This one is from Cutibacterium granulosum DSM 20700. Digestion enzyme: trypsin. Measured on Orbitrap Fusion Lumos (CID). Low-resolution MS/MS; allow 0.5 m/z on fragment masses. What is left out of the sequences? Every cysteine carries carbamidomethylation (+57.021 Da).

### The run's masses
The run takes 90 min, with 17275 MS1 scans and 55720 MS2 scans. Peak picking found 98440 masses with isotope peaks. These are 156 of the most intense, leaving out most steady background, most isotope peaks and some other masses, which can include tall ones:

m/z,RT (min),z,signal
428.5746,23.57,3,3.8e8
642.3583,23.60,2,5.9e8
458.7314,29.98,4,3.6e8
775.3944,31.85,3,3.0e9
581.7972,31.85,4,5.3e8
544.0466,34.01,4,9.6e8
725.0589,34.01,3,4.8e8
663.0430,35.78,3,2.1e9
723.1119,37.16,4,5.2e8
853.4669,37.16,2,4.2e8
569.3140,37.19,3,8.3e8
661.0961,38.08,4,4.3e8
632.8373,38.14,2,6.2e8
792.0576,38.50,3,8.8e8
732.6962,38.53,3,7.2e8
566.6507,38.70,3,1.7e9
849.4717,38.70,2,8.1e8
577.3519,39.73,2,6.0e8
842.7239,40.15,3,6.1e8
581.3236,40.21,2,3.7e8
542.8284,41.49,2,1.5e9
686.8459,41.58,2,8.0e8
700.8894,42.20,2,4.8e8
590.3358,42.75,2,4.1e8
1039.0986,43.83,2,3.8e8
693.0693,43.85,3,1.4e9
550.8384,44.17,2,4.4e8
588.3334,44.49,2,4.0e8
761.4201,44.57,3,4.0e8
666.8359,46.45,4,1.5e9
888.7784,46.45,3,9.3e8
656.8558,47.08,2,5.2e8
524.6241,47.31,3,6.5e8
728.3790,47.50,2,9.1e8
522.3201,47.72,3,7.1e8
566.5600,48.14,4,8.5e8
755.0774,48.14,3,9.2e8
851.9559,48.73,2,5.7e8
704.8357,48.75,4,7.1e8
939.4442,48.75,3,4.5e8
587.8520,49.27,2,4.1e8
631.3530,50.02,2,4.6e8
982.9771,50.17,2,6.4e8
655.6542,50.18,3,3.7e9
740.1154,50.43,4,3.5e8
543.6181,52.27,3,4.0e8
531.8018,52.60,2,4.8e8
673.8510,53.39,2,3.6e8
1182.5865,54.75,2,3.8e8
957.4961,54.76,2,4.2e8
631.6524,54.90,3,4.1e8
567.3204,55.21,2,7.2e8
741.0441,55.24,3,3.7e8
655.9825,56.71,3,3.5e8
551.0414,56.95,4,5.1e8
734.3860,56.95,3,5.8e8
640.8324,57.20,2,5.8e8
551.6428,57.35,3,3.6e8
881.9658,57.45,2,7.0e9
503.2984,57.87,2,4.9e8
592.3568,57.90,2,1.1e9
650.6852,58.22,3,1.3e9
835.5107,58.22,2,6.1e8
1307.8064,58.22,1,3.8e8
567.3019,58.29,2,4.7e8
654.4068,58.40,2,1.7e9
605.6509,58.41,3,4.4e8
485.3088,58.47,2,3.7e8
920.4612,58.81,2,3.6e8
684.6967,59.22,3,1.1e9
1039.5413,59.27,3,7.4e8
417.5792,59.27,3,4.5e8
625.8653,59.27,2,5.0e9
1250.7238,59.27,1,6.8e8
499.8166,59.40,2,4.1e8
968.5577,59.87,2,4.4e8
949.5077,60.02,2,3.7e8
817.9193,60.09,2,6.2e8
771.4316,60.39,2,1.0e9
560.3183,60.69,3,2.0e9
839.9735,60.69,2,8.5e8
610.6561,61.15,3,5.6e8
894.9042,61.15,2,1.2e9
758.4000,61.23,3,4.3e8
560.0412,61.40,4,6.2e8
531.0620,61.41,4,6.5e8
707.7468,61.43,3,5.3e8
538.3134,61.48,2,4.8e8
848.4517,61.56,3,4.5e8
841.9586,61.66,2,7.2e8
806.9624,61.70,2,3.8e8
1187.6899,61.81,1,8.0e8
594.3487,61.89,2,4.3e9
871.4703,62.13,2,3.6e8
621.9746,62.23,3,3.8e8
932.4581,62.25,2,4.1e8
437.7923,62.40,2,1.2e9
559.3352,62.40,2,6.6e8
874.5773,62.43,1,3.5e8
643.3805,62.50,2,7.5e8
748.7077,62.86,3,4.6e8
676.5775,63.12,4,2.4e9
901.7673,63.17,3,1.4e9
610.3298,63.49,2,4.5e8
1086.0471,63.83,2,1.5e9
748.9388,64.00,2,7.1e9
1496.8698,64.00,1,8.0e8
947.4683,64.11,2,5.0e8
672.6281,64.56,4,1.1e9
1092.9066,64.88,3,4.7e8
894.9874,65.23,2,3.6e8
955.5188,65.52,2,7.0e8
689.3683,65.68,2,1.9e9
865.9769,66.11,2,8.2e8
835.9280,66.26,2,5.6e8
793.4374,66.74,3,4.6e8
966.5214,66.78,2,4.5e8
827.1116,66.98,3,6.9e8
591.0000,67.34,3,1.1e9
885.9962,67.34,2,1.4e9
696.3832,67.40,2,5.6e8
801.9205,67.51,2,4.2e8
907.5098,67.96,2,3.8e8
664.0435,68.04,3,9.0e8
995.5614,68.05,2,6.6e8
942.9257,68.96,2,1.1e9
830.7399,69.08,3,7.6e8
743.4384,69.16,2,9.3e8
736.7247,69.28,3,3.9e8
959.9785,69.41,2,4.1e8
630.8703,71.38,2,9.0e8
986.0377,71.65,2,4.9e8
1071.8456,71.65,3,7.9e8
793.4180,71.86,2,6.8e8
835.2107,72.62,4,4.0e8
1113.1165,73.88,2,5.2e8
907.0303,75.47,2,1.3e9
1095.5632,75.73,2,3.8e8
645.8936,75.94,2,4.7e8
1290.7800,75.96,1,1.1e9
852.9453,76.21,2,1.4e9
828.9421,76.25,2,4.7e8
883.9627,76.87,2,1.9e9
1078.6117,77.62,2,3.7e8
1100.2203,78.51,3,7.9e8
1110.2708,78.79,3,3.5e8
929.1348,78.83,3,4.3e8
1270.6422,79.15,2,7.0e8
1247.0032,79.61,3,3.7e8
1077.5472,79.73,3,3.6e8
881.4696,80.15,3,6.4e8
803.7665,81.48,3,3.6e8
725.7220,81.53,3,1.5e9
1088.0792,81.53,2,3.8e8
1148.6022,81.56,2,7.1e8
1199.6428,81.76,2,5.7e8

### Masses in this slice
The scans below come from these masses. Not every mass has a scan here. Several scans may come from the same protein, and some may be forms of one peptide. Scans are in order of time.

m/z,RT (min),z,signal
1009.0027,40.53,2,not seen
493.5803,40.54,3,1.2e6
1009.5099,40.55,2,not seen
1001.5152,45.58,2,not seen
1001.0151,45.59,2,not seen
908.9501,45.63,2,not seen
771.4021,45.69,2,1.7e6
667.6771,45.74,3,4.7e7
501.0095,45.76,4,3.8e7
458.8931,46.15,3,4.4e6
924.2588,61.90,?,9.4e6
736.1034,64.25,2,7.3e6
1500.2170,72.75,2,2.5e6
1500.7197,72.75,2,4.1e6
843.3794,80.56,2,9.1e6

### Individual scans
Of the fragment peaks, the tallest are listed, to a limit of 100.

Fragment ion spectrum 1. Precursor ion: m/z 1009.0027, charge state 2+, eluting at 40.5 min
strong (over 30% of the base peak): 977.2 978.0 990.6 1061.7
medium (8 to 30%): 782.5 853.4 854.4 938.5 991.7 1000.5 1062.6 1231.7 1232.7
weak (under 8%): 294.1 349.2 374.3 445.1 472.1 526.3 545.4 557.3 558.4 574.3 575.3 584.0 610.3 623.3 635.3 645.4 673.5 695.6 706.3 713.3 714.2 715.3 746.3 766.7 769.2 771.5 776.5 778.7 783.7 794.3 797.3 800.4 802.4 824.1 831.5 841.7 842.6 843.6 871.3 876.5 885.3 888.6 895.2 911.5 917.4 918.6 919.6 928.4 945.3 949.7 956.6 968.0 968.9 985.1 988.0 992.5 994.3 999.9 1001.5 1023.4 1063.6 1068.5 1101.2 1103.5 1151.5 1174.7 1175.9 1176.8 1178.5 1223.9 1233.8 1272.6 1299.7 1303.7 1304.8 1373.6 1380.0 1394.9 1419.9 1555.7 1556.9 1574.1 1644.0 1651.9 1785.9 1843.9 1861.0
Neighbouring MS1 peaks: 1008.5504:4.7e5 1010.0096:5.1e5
Peptide: ALGSM(ox)YFGLAHAHSLAAAGR
Confidence in the match: 0.90
Protein: N-acetyltransferase domain-containing protein (H641_08110, U1GB94)
Fragment assignments: 990.6 is y10+; 1061.7 is y11+; 1062.6 is y11+ isotope; 853.4 is y9+; 1231.7 is y13+; 782.5 is y8+; 938.5 is b9-H2O+; 854.4 is y9+ isotope; 645.4 is y7+; 843.6 is b8+; 1174.7 is y12+; 1175.9 is y12+ isotope; 1644.0 is b16+; 1785.9 is b18+; 374.3 is y4+; 558.4 is y6+; 928.4 is a9+; 956.6 is b9+

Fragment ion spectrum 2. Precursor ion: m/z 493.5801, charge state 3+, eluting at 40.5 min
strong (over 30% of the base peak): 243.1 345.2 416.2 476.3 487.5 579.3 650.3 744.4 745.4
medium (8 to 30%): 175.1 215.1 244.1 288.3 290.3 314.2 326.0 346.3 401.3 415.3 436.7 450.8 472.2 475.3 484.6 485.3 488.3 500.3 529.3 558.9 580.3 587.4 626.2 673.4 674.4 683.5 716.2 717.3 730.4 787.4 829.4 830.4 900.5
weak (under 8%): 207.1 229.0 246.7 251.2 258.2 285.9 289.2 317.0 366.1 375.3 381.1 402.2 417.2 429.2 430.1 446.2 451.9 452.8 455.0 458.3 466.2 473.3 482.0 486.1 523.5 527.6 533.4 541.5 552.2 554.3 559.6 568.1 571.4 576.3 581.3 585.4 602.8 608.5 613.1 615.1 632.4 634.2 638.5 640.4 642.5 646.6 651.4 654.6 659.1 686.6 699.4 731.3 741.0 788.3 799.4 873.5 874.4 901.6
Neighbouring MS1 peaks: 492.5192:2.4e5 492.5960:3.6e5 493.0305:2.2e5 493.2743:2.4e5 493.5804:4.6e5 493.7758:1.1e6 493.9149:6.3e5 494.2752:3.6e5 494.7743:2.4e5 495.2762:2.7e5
Peptide: IDDRDDVASFGIR
Confidence in the match: 0.99
Protein: N-acetyltransferase domain-containing protein (H641_08110, U1GB94)
Fragment assignments: 487.5 is p-H2O+++; 579.3 is y5+; 345.2 is y3+; 650.3 is y6+; 580.3 is y5+ isotope; 450.8 is b8++; 485.3 is b9-H2O++; 558.9 is b10-H2O++; 288.3 is y2+; 829.4 is b7+; 415.3 is b7++; 475.3 is y4-NH3+; 730.4 is b6+; 500.3 is b4+; 900.5 is b8+; 290.3 is y5++; 830.4 is b7+ isotope; 326.0 is y6++; 175.1 is y1+; 683.5 is y12++; 651.4 is y6+ isotope; 229.0 is b2+; 731.3 is b6+ isotope; 901.6 is b8+ isotope; 375.3 is y7++

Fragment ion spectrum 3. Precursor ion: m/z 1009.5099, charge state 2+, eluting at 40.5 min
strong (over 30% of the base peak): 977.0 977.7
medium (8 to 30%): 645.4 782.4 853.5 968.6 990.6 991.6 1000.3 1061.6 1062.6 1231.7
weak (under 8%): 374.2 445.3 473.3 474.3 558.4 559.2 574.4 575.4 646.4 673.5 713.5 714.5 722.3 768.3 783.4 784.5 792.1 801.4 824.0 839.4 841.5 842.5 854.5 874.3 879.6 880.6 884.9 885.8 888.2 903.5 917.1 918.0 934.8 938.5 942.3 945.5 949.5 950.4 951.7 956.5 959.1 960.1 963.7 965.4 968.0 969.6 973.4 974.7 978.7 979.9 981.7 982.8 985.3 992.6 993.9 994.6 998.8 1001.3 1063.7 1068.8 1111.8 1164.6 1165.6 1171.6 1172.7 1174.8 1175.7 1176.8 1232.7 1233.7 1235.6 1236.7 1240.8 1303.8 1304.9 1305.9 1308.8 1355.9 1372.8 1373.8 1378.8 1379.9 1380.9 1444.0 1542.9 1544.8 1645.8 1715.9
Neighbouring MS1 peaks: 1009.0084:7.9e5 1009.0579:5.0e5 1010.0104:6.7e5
Peptide: ALGSM(ox)YFGLAHAHSLAAAGR selected as M+1
Confidence in the match: 0.99
Protein: N-acetyltransferase domain-containing protein (H641_08110, U1GB94)
Fragment assignments: 1000.3 is p-H2O++; 990.6 is y10+; 853.5 is y9+; 1061.6 is y11+; 782.4 is y8+; 1231.7 is y13+; 645.4 is y7+; 1062.6 is y11+ isotope; 783.4 is y8+ isotope; 1232.7 is y13+ isotope; 854.5 is y9+ isotope; 1164.6 is b11+; 1379.9 is y14+ isotope; 1378.8 is y14+; 917.1 is y18++; 1235.6 is b12+; 646.4 is y7+ isotope; 1372.8 is b13+; 1165.6 is b11+ isotope; 445.3 is y5+; 1373.8 is b13+ isotope; 558.4 is y6+; 938.5 is b9-H2O+; 956.5 is b9+; 1544.8 is a15+; 374.2 is y4+; 768.3 is b7-H2O+

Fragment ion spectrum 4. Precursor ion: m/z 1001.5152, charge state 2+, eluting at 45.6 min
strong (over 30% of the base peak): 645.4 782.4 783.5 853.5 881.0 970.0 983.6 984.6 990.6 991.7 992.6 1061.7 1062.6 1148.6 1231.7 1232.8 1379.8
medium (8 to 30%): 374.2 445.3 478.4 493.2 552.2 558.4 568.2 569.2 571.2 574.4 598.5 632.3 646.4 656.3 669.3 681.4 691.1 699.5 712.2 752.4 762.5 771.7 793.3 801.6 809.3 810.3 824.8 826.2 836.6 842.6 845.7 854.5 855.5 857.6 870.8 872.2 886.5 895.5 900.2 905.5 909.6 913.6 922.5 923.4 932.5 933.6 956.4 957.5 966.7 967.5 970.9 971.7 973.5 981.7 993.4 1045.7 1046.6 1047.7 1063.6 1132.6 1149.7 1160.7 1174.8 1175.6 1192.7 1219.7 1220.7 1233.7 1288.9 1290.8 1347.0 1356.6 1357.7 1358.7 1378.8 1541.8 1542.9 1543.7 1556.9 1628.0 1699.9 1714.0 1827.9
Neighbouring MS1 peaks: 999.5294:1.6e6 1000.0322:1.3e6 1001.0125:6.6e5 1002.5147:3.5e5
Peptide: ALGSMYFGLAHAHSLAAAGR selected as M+1
Confidence in the match: 0.99
Protein: N-acetyltransferase domain-containing protein (H641_08110, U1GB94)
Fragment assignments: 990.6 is y10+; 1061.7 is y11+; 853.5 is y9+; 1231.7 is y13+; 991.7 is y10+ isotope; 782.4 is y8+; 645.4 is y7+; 1062.6 is y11+ isotope; 1232.8 is y13+ isotope; 783.5 is y8+ isotope; 1148.6 is b11+; 1356.6 is b13+; 854.5 is y9+ isotope; 1219.7 is b12+; 973.5 is y10-NH3+; 646.4 is y7+ isotope; 1357.7 is b13+ isotope; 1220.7 is b12+ isotope; 922.5 is b9-H2O+; 1378.8 is y14+; 809.3 is b8-H2O+; 1149.7 is b11+ isotope; 771.7 is y15++; 374.2 is y4+; 1556.9 is b15+; 1174.8 is y12+; 445.3 is y5+; 752.4 is b7-H2O+; 923.4 is b9-H2O+ isotope; 810.3 is b8-H2O+ isotope; 1541.8 is y15+; 558.4 is y6+; 1542.9 is y15+ isotope; 1628.0 is b16+; 1175.6 is y12+ isotope

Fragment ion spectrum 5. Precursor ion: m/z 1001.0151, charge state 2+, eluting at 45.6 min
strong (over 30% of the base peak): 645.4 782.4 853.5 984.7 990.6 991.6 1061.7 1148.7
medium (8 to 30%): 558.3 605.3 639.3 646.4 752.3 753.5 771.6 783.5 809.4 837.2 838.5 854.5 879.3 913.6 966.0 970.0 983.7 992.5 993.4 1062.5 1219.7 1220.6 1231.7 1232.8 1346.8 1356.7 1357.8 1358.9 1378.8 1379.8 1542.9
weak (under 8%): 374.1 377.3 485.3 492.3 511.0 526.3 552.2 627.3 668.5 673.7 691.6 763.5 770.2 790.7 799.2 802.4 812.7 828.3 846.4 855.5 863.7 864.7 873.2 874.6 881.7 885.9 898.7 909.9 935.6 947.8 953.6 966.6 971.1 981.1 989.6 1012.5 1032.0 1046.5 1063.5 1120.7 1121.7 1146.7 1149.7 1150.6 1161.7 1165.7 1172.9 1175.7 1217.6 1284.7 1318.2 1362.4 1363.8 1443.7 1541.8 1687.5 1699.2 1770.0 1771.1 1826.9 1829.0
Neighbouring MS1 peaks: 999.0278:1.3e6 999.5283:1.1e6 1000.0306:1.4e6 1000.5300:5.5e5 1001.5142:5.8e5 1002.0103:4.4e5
Compared with scan 1, this peptide measures about 15.98 Da lighter. The peaks in common include that scan's y6+, y7+, y8+, y9+, y10+, y11+ and y13+. Moved by the same mass: that scan's b18+ to 1770.0.
Peptide: ALGSMYFGLAHAHSLAAAGR
Confidence in the match: 0.99
Protein: N-acetyltransferase domain-containing protein (H641_08110, U1GB94)
Fragment assignments: 990.6 is y10+; 991.6 is y10+ isotope; 853.5 is y9+; 1061.7 is y11+; 782.4 is y8+; 645.4 is y7+; 1148.7 is b11+; 783.5 is y8+ isotope; 1231.7 is y13+; 1378.8 is y14+; 854.5 is y9+ isotope; 1062.5 is y11+ isotope; 1219.7 is b12+; 646.4 is y7+ isotope; 837.2 is y16++; 1356.7 is b13+; 605.3 is b6-H2O+; 752.3 is b7-H2O+; 809.4 is b8-H2O+; 1379.8 is y14+ isotope; 1357.8 is b13+ isotope; 771.6 is y15++; 558.3 is y6+; 1443.7 is b14+; 1149.7 is b11+ isotope; 1541.8 is y15+; 1770.0 is b18+; 1771.1 is b18+ isotope; 1826.9 is b19+

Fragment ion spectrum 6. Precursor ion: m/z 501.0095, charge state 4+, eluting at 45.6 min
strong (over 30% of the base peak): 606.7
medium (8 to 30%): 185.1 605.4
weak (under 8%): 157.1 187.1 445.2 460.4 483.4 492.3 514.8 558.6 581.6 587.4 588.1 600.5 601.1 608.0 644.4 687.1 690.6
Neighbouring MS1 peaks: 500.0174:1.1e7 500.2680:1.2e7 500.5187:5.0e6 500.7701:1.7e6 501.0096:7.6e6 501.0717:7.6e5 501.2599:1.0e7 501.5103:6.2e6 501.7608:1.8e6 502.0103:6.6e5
Peptide: ALGSMYFGLAHAHSLAAAGR
Confidence in the match: 0.90
Protein: N-acetyltransferase domain-containing protein (H641_08110, U1GB94)
Fragment assignments: 606.7 is y18+++; 605.4 is b6-H2O+; 185.1 is b2+; 587.4 is y17+++; 514.8 is y15+++

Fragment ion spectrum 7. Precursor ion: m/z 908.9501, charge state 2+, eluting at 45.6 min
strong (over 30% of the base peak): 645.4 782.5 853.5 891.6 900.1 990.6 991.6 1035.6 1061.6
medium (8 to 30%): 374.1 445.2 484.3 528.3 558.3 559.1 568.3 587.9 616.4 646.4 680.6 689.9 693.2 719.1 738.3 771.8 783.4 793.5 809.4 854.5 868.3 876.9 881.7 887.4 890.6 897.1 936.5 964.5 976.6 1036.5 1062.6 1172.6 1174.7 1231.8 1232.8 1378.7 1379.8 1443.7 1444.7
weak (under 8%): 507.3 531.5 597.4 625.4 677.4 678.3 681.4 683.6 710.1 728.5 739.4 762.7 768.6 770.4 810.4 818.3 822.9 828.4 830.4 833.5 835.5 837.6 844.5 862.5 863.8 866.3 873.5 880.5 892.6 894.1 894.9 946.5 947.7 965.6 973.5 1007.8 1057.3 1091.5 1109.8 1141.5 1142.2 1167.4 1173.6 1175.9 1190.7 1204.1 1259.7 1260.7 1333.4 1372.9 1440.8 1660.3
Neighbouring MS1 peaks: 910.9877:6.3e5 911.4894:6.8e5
Relative to scan 5, the neutral mass is about 184.13 Da lighter. The peaks in common include that scan's y7+, y8+, y9+, y10+, y11+, y13+, y14+ and y15++. Shifted by that mass: that scan's b11+ to 964.5 (b9+ here), b12+ to 1035.6 (b10+ here), b13+ to 1172.6 (b11+ here), b14+ to 1259.7 (b12+ here), y6+ to 374.1 (y4+ here).
Peptide: GSMYFGLAHAHSLAAAGR
Confidence in the match: 0.99
Protein: N-acetyltransferase domain-containing protein (H641_08110, U1GB94)
Fragment assignments: 990.6 is y10+; 900.1 is p-H2O++; 782.5 is y8+; 1061.6 is y11+; 853.5 is y9+; 1035.6 is b10+; 991.6 is y10+ isotope; 645.4 is y7+; 689.9 is y14++; 964.5 is b9+; 1231.8 is y13+; 854.5 is y9+ isotope; 1062.6 is y11+ isotope; 1036.5 is b10+ isotope; 445.2 is y5+; 1232.8 is y13+ isotope; 1172.6 is b11+; 809.4 is b8-H2O+; 738.3 is b7-H2O+; 783.4 is y8+ isotope; 558.3 is a5+ or y6+; 771.8 is y15++; 1174.7 is y12+; 1378.7 is y14+; 587.9 is y12++; 793.5 is b16++; 568.3 is b5-H2O+; 374.1 is y4+; 936.5 is a9+; 616.4 is y13++; 646.4 is y7+ isotope; 1443.7 is b14+; 1444.7 is b14+ isotope; 946.5 is b9-H2O+; 531.5 is y11++; 965.6 is b9+ isotope; 728.5 is a7+; 1173.6 is b11+ isotope; 1372.9 is b13+; 1175.9 is y12+ isotope; 625.4 is b6-H2O+; 880.5 is y17++; 810.4 is b8-H2O+ isotope; 973.5 is y10-NH3+; 1259.7 is b12+; 835.5 is y9-H2O+

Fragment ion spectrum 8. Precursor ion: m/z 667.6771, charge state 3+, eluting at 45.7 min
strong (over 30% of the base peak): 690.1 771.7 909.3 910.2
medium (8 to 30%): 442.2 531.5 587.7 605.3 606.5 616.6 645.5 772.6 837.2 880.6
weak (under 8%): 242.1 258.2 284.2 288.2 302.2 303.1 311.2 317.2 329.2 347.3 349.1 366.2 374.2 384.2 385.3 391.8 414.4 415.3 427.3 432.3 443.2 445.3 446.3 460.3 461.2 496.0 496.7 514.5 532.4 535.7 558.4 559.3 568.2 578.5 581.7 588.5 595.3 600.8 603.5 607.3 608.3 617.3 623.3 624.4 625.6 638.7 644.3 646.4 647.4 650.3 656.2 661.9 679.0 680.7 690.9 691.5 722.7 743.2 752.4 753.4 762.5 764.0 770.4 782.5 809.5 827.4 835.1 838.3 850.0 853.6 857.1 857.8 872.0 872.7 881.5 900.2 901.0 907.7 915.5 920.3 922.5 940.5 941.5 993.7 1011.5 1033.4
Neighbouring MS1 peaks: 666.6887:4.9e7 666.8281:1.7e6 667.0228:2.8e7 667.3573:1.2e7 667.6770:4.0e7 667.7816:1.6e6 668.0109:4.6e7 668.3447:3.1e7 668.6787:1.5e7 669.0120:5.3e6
Same neutral mass as scan 5, at another charge and at about the same time. Recurring here: scan 5's y6+, y7+, y15++ and y16++.
Peptide: ALGSMYFGLAHAHSLAAAGR
Confidence in the match: 0.99
Protein: N-acetyltransferase domain-containing protein (H641_08110, U1GB94)
Fragment assignments: 909.3 is y18++; 771.7 is y15++; 690.1 is y14++; 837.2 is y16++; 616.6 is y13++; 606.5 is y18+++; 880.6 is y17++; 605.3 is b6-H2O+; 531.5 is y11++; 442.2 is b5-H2O+; 587.7 is y12++ or y17+++; 645.5 is y7+; 445.3 is y5+; 496.0 is y10++; 770.4 is b7+; 329.2 is b4+; 679.0 is b13++; 558.4 is y6+; 623.3 is b6+; 460.3 is b5+; 752.4 is b7-H2O+; 646.4 is y7+ isotope; 242.1 is b3+; 374.2 is y4+; 446.3 is y5+ isotope; 1011.5 is b10+; 443.2 is b5-H2O+ isotope; 753.4 is b7-H2O+ isotope; 311.2 is b4-H2O+

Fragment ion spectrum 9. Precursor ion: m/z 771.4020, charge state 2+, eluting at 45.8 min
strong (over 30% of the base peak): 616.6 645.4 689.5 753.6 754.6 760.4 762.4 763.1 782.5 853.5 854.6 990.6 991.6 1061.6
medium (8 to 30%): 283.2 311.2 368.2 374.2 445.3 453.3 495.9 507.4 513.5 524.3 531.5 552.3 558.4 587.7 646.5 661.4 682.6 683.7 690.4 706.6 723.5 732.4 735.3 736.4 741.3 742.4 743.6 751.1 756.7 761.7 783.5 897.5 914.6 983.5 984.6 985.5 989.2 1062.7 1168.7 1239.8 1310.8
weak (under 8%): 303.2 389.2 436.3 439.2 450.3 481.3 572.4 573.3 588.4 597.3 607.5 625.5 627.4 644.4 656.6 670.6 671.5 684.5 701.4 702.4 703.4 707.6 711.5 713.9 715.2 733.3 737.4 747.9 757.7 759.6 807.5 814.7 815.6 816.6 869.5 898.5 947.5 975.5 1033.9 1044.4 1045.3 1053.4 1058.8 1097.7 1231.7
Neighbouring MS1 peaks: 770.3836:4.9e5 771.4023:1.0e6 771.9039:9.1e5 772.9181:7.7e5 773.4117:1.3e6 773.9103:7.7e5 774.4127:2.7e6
Compared with scan 7, this peptide measures about 275.10 Da lighter. The peaks in common include that scan's y7+, y8+, y9+, y10+, y11+, y11++, y13+ and y13++. Shifted by that mass: that scan's b9+ to 689.5 (b6+ here), b10+ to 760.4 (b7+ here), b11+ to 897.5 (b8+ here), b12+ to 984.6 (b9+ here), b13+ to 1097.7 (b10+ here).
Peptide: YFGLAHAHSLAAAGR
Confidence in the match: 0.99
Protein: N-acetyltransferase domain-containing protein (H641_08110, U1GB94)
Fragment assignments: 782.5 is y8+; 990.6 is y10+; 853.5 is y9+; 616.6 is y13++; 689.5 is b6+; 645.4 is y7+; 762.4 is p-H2O++; 760.4 is b7+; 1061.6 is y11+; 991.6 is y10+ isotope; 854.6 is y9+ isotope; 495.9 is y10++; 531.5 is y11++; 897.5 is b8+; 783.5 is y8+ isotope; 368.2 is b3+; 690.4 is b6+ isotope; 661.4 is a6+; 646.5 is y7+ isotope; 984.6 is b9+; 732.4 is a7+; 445.3 is y5+; 1062.7 is y11+ isotope; 558.4 is y6+; 524.3 is a5+; 374.2 is y4+; 283.2 is a2+; 311.2 is b2+; 453.3 is a4+; 552.3 is b5+; 985.5 is b9+ isotope; 1168.7 is b11+; 1239.8 is b12+; 1310.8 is b13+; 898.5 is b8+ isotope; 869.5 is a8+; 1097.7 is b10+; 1231.7 is y13+; 627.4 is y7-H2O+; 303.2 is y3+; 481.3 is b4+

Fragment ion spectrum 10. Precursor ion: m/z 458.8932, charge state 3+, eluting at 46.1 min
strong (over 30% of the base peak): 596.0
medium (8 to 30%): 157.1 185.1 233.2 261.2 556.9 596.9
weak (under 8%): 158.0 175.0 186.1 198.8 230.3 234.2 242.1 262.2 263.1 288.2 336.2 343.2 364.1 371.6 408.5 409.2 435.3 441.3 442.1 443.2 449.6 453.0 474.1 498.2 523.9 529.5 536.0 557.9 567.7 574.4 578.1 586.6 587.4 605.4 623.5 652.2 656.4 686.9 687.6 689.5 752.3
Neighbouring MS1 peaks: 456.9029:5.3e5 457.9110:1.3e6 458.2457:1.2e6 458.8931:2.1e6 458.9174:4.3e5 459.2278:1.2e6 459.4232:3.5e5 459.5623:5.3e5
Peptide: ALGSMYFGLAHAH
Confidence in the match: 0.99
Protein: N-acetyltransferase domain-containing protein (H641_08110, U1GB94)
Fragment assignments: 596.0 is y11++; 185.1 is b2+; 157.1 is a2+; 442.1 is b5-H2O+; 523.9 is y9++; 453.0 is p-H2O+++; 652.2 is y12++

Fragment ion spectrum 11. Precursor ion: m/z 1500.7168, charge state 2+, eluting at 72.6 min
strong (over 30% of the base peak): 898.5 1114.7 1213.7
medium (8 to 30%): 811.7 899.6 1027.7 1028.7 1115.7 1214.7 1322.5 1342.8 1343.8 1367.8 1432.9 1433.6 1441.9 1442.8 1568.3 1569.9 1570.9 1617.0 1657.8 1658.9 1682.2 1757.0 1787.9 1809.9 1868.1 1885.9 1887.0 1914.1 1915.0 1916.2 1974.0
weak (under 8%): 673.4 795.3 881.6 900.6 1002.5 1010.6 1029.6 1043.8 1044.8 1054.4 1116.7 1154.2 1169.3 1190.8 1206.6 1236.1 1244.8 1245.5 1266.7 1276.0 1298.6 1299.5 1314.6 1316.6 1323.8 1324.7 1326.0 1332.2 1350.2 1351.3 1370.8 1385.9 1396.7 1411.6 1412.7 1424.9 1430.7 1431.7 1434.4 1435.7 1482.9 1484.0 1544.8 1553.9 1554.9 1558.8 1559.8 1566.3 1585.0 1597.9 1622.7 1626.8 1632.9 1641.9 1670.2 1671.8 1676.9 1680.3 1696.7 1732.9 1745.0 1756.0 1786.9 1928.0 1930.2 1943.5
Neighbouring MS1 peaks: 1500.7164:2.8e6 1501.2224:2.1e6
Peptide: IEDPLGWCDGTWQ(deam)VEVSEPGAQAVVTR
Confidence in the match: 0.60
Also possible: IEDPLGWCDGTWQVEVSEPGAQAVVTR selected as M+1 (0.30)
The 1 Da shift has two readings: isotope or deamidation.
Protein: N-acetyltransferase domain-containing protein (H641_08110, U1GB94)
Fragment assignments, assuming the first: 898.5 is y9+; 1114.7 is y11+; 1213.7 is y12+; 899.6 is y9+ isotope; 1115.7 is y11+ isotope; 1027.7 is y10+; 1342.8 is y13+; 1343.8 is y13+ isotope; 1441.9 is y14+; 1322.5 is y24++; 1214.7 is y12+ isotope; 1916.2 is y18+ isotope; 1757.0 is y16+; 1658.9 is b14+; 1570.9 is y15+; 1787.9 is b15+; 1915.0 is y18+; 1442.8 is y14+ isotope; 1028.7 is y10+ isotope; 1974.0 is b17+; 1412.7 is b12-H2O+; 1431.7 is b12+ isotope; 673.4 is y6+; 1324.7 is y13-H2O+; 1430.7 is b12+; 881.6 is y9-NH3+; 1559.8 is b13+; 1424.9 is y14-NH3+; 1641.9 is b14-NH3+; 1553.9 is y15-NH3+; 1554.9 is y15-NH3+ isotope; 1010.6 is y10-NH3+

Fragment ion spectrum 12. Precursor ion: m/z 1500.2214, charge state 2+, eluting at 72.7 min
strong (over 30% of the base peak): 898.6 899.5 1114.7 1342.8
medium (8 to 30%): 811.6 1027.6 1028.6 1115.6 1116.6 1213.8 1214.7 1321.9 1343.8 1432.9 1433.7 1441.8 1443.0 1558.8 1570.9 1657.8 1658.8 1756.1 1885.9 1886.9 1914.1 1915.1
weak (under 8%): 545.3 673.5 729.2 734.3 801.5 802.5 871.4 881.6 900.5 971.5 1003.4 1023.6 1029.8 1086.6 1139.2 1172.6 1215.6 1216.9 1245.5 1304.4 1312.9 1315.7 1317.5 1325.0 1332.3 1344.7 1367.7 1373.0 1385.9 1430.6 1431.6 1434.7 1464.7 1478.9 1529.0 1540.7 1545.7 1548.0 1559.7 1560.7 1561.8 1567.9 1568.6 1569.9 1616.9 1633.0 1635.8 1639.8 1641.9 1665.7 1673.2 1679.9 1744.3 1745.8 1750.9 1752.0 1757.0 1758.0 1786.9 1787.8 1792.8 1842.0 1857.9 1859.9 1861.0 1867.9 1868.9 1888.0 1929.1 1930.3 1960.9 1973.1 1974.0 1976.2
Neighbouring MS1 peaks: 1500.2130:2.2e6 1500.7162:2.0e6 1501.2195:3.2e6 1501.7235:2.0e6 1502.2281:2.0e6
Peptide: IEDPLGWCDGTWQVEVSEPGAQAVVTR
Confidence in the match: 0.99
Protein: N-acetyltransferase domain-containing protein (H641_08110, U1GB94)
Fragment assignments: 898.6 is y9+; 1114.7 is y11+; 899.5 is y9+ isotope; 1342.8 is y13+; 1115.6 is y11+ isotope; 1343.8 is y13+ isotope; 1886.9 is b16+ isotope; 1441.8 is y14+; 1213.8 is y12+; 1214.7 is y12+ isotope; 1027.6 is y10+; 1885.9 is b16+; 1915.1 is y18+ isotope; 811.6 is b7+; 1558.8 is b13+; 1914.1 is y18+; 1657.8 is b14+; 1321.9 is y24++; 1028.6 is y10+ isotope; 1756.1 is y16+; 1786.9 is b15+; 971.5 is b8+; 1868.9 is b16-NH3+; 1639.8 is b14-H2O+; 1430.6 is b12+; 1787.8 is b15+ isotope; 1974.0 is b17+ isotope; 1757.0 is y16+ isotope; 1867.9 is b16-H2O+; 1973.1 is b17+; 1857.9 is a16+; 1569.9 is y15+; 881.6 is y9-NH3+; 673.5 is y6+; 1086.6 is b9+; 801.5 is y8+; 1540.7 is b13-H2O+; 1559.7 is b13+ isotope; 1431.6 is b12+ isotope; 545.3 is y5+

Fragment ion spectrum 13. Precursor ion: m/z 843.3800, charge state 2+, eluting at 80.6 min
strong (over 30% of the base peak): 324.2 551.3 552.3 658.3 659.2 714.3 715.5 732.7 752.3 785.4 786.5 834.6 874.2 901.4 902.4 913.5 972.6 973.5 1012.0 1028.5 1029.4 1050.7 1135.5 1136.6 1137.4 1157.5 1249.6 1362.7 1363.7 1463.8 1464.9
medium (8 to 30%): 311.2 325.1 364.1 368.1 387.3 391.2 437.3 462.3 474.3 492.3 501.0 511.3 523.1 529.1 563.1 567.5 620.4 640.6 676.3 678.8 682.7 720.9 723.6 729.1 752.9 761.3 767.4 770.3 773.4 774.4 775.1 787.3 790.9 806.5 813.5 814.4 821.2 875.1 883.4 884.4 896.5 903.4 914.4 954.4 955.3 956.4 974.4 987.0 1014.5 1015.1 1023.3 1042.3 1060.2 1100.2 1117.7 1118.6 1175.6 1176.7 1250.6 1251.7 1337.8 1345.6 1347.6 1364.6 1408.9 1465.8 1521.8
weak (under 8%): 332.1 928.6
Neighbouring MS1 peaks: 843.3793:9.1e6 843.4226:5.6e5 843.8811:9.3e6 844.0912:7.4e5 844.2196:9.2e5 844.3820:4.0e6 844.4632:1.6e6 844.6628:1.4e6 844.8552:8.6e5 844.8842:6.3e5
Peptide: FFDTFDQAYNITGF
Confidence in the match: 0.99
Protein: N-acetyltransferase domain-containing protein (H641_08110, U1GB94)
Fragment assignments: 1362.7 is b11+; 1135.5 is b9+; 551.3 is y5+; 785.4 is y7+; 972.6 is b8+; 714.3 is y6+; 324.2 is y3+; 901.4 is b7+; 1363.7 is b11+ isotope; 973.5 is b8+ isotope; 902.4 is b7+ isotope; 1028.5 is y9+; 658.3 is b5+; 1029.4 is y9+ isotope; 786.5 is y7+ isotope; 552.3 is y5+ isotope; 834.6 is p-H2O++; 1463.8 is b12+; 1249.6 is b10+; 1464.9 is b12+ isotope; 913.5 is y8+; 1250.6 is b10+ isotope; 883.4 is b7-H2O+; 773.4 is b6+; 955.3 is b8-NH3+; 437.3 is y4+; 914.4 is y8+ isotope; 511.3 is b4+; 1118.6 is b9-NH3+; 956.4 is b8-NH3+ isotope; 1345.6 is b11-NH3+; 954.4 is b8-H2O+; 1175.6 is y10+; 896.5 is y8-NH3+; 767.4 is y7-H2O+

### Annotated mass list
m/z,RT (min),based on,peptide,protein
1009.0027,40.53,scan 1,ALGSM(ox)YFGLAHAHSLAAAGR,N-acetyltransferase domain-containing protein (U1GB94)
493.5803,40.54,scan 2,IDDRDDVASFGIR,N-acetyltransferase domain-containing protein (U1GB94)
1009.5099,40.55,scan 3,ALGSM(ox)YFGLAHAHSLAAAGR selected as M+1,N-acetyltransferase domain-containing protein (U1GB94)
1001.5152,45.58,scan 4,ALGSMYFGLAHAHSLAAAGR selected as M+1,N-acetyltransferase domain-containing protein (U1GB94)
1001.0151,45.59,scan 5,ALGSMYFGLAHAHSLAAAGR,N-acetyltransferase domain-containing protein (U1GB94)
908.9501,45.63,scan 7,GSMYFGLAHAHSLAAAGR,N-acetyltransferase domain-containing protein (U1GB94)
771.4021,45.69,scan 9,YFGLAHAHSLAAAGR,N-acetyltransferase domain-containing protein (U1GB94)
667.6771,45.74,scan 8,ALGSMYFGLAHAHSLAAAGR,N-acetyltransferase domain-containing protein (U1GB94)
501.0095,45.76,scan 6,ALGSMYFGLAHAHSLAAAGR,N-acetyltransferase domain-containing protein (U1GB94)
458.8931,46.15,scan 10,ALGSMYFGLAHAH,N-acetyltransferase domain-containing protein (U1GB94)
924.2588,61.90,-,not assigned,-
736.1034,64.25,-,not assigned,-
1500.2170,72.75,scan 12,IEDPLGWCDGTWQVEVSEPGAQAVVTR,N-acetyltransferase domain-containing protein (U1GB94)
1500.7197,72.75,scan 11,IEDPLGWCDGTWQ(deam)VEVSEPGAQAVVTR (uncertain),N-acetyltransferase domain-containing protein (U1GB94)
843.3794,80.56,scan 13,FFDTFDQAYNITGF,N-acetyltransferase domain-containing protein (U1GB94)

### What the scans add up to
- Scans 1, 2, 3, 4, 5, 6, 7, 8, 9, 10, 11, 12 and 13: 7 peptides of N-acetyltransferase domain-containing protein (H641_08110, U1GB94). These scans cover residues 348-407 and 421-434 of its 434 residues.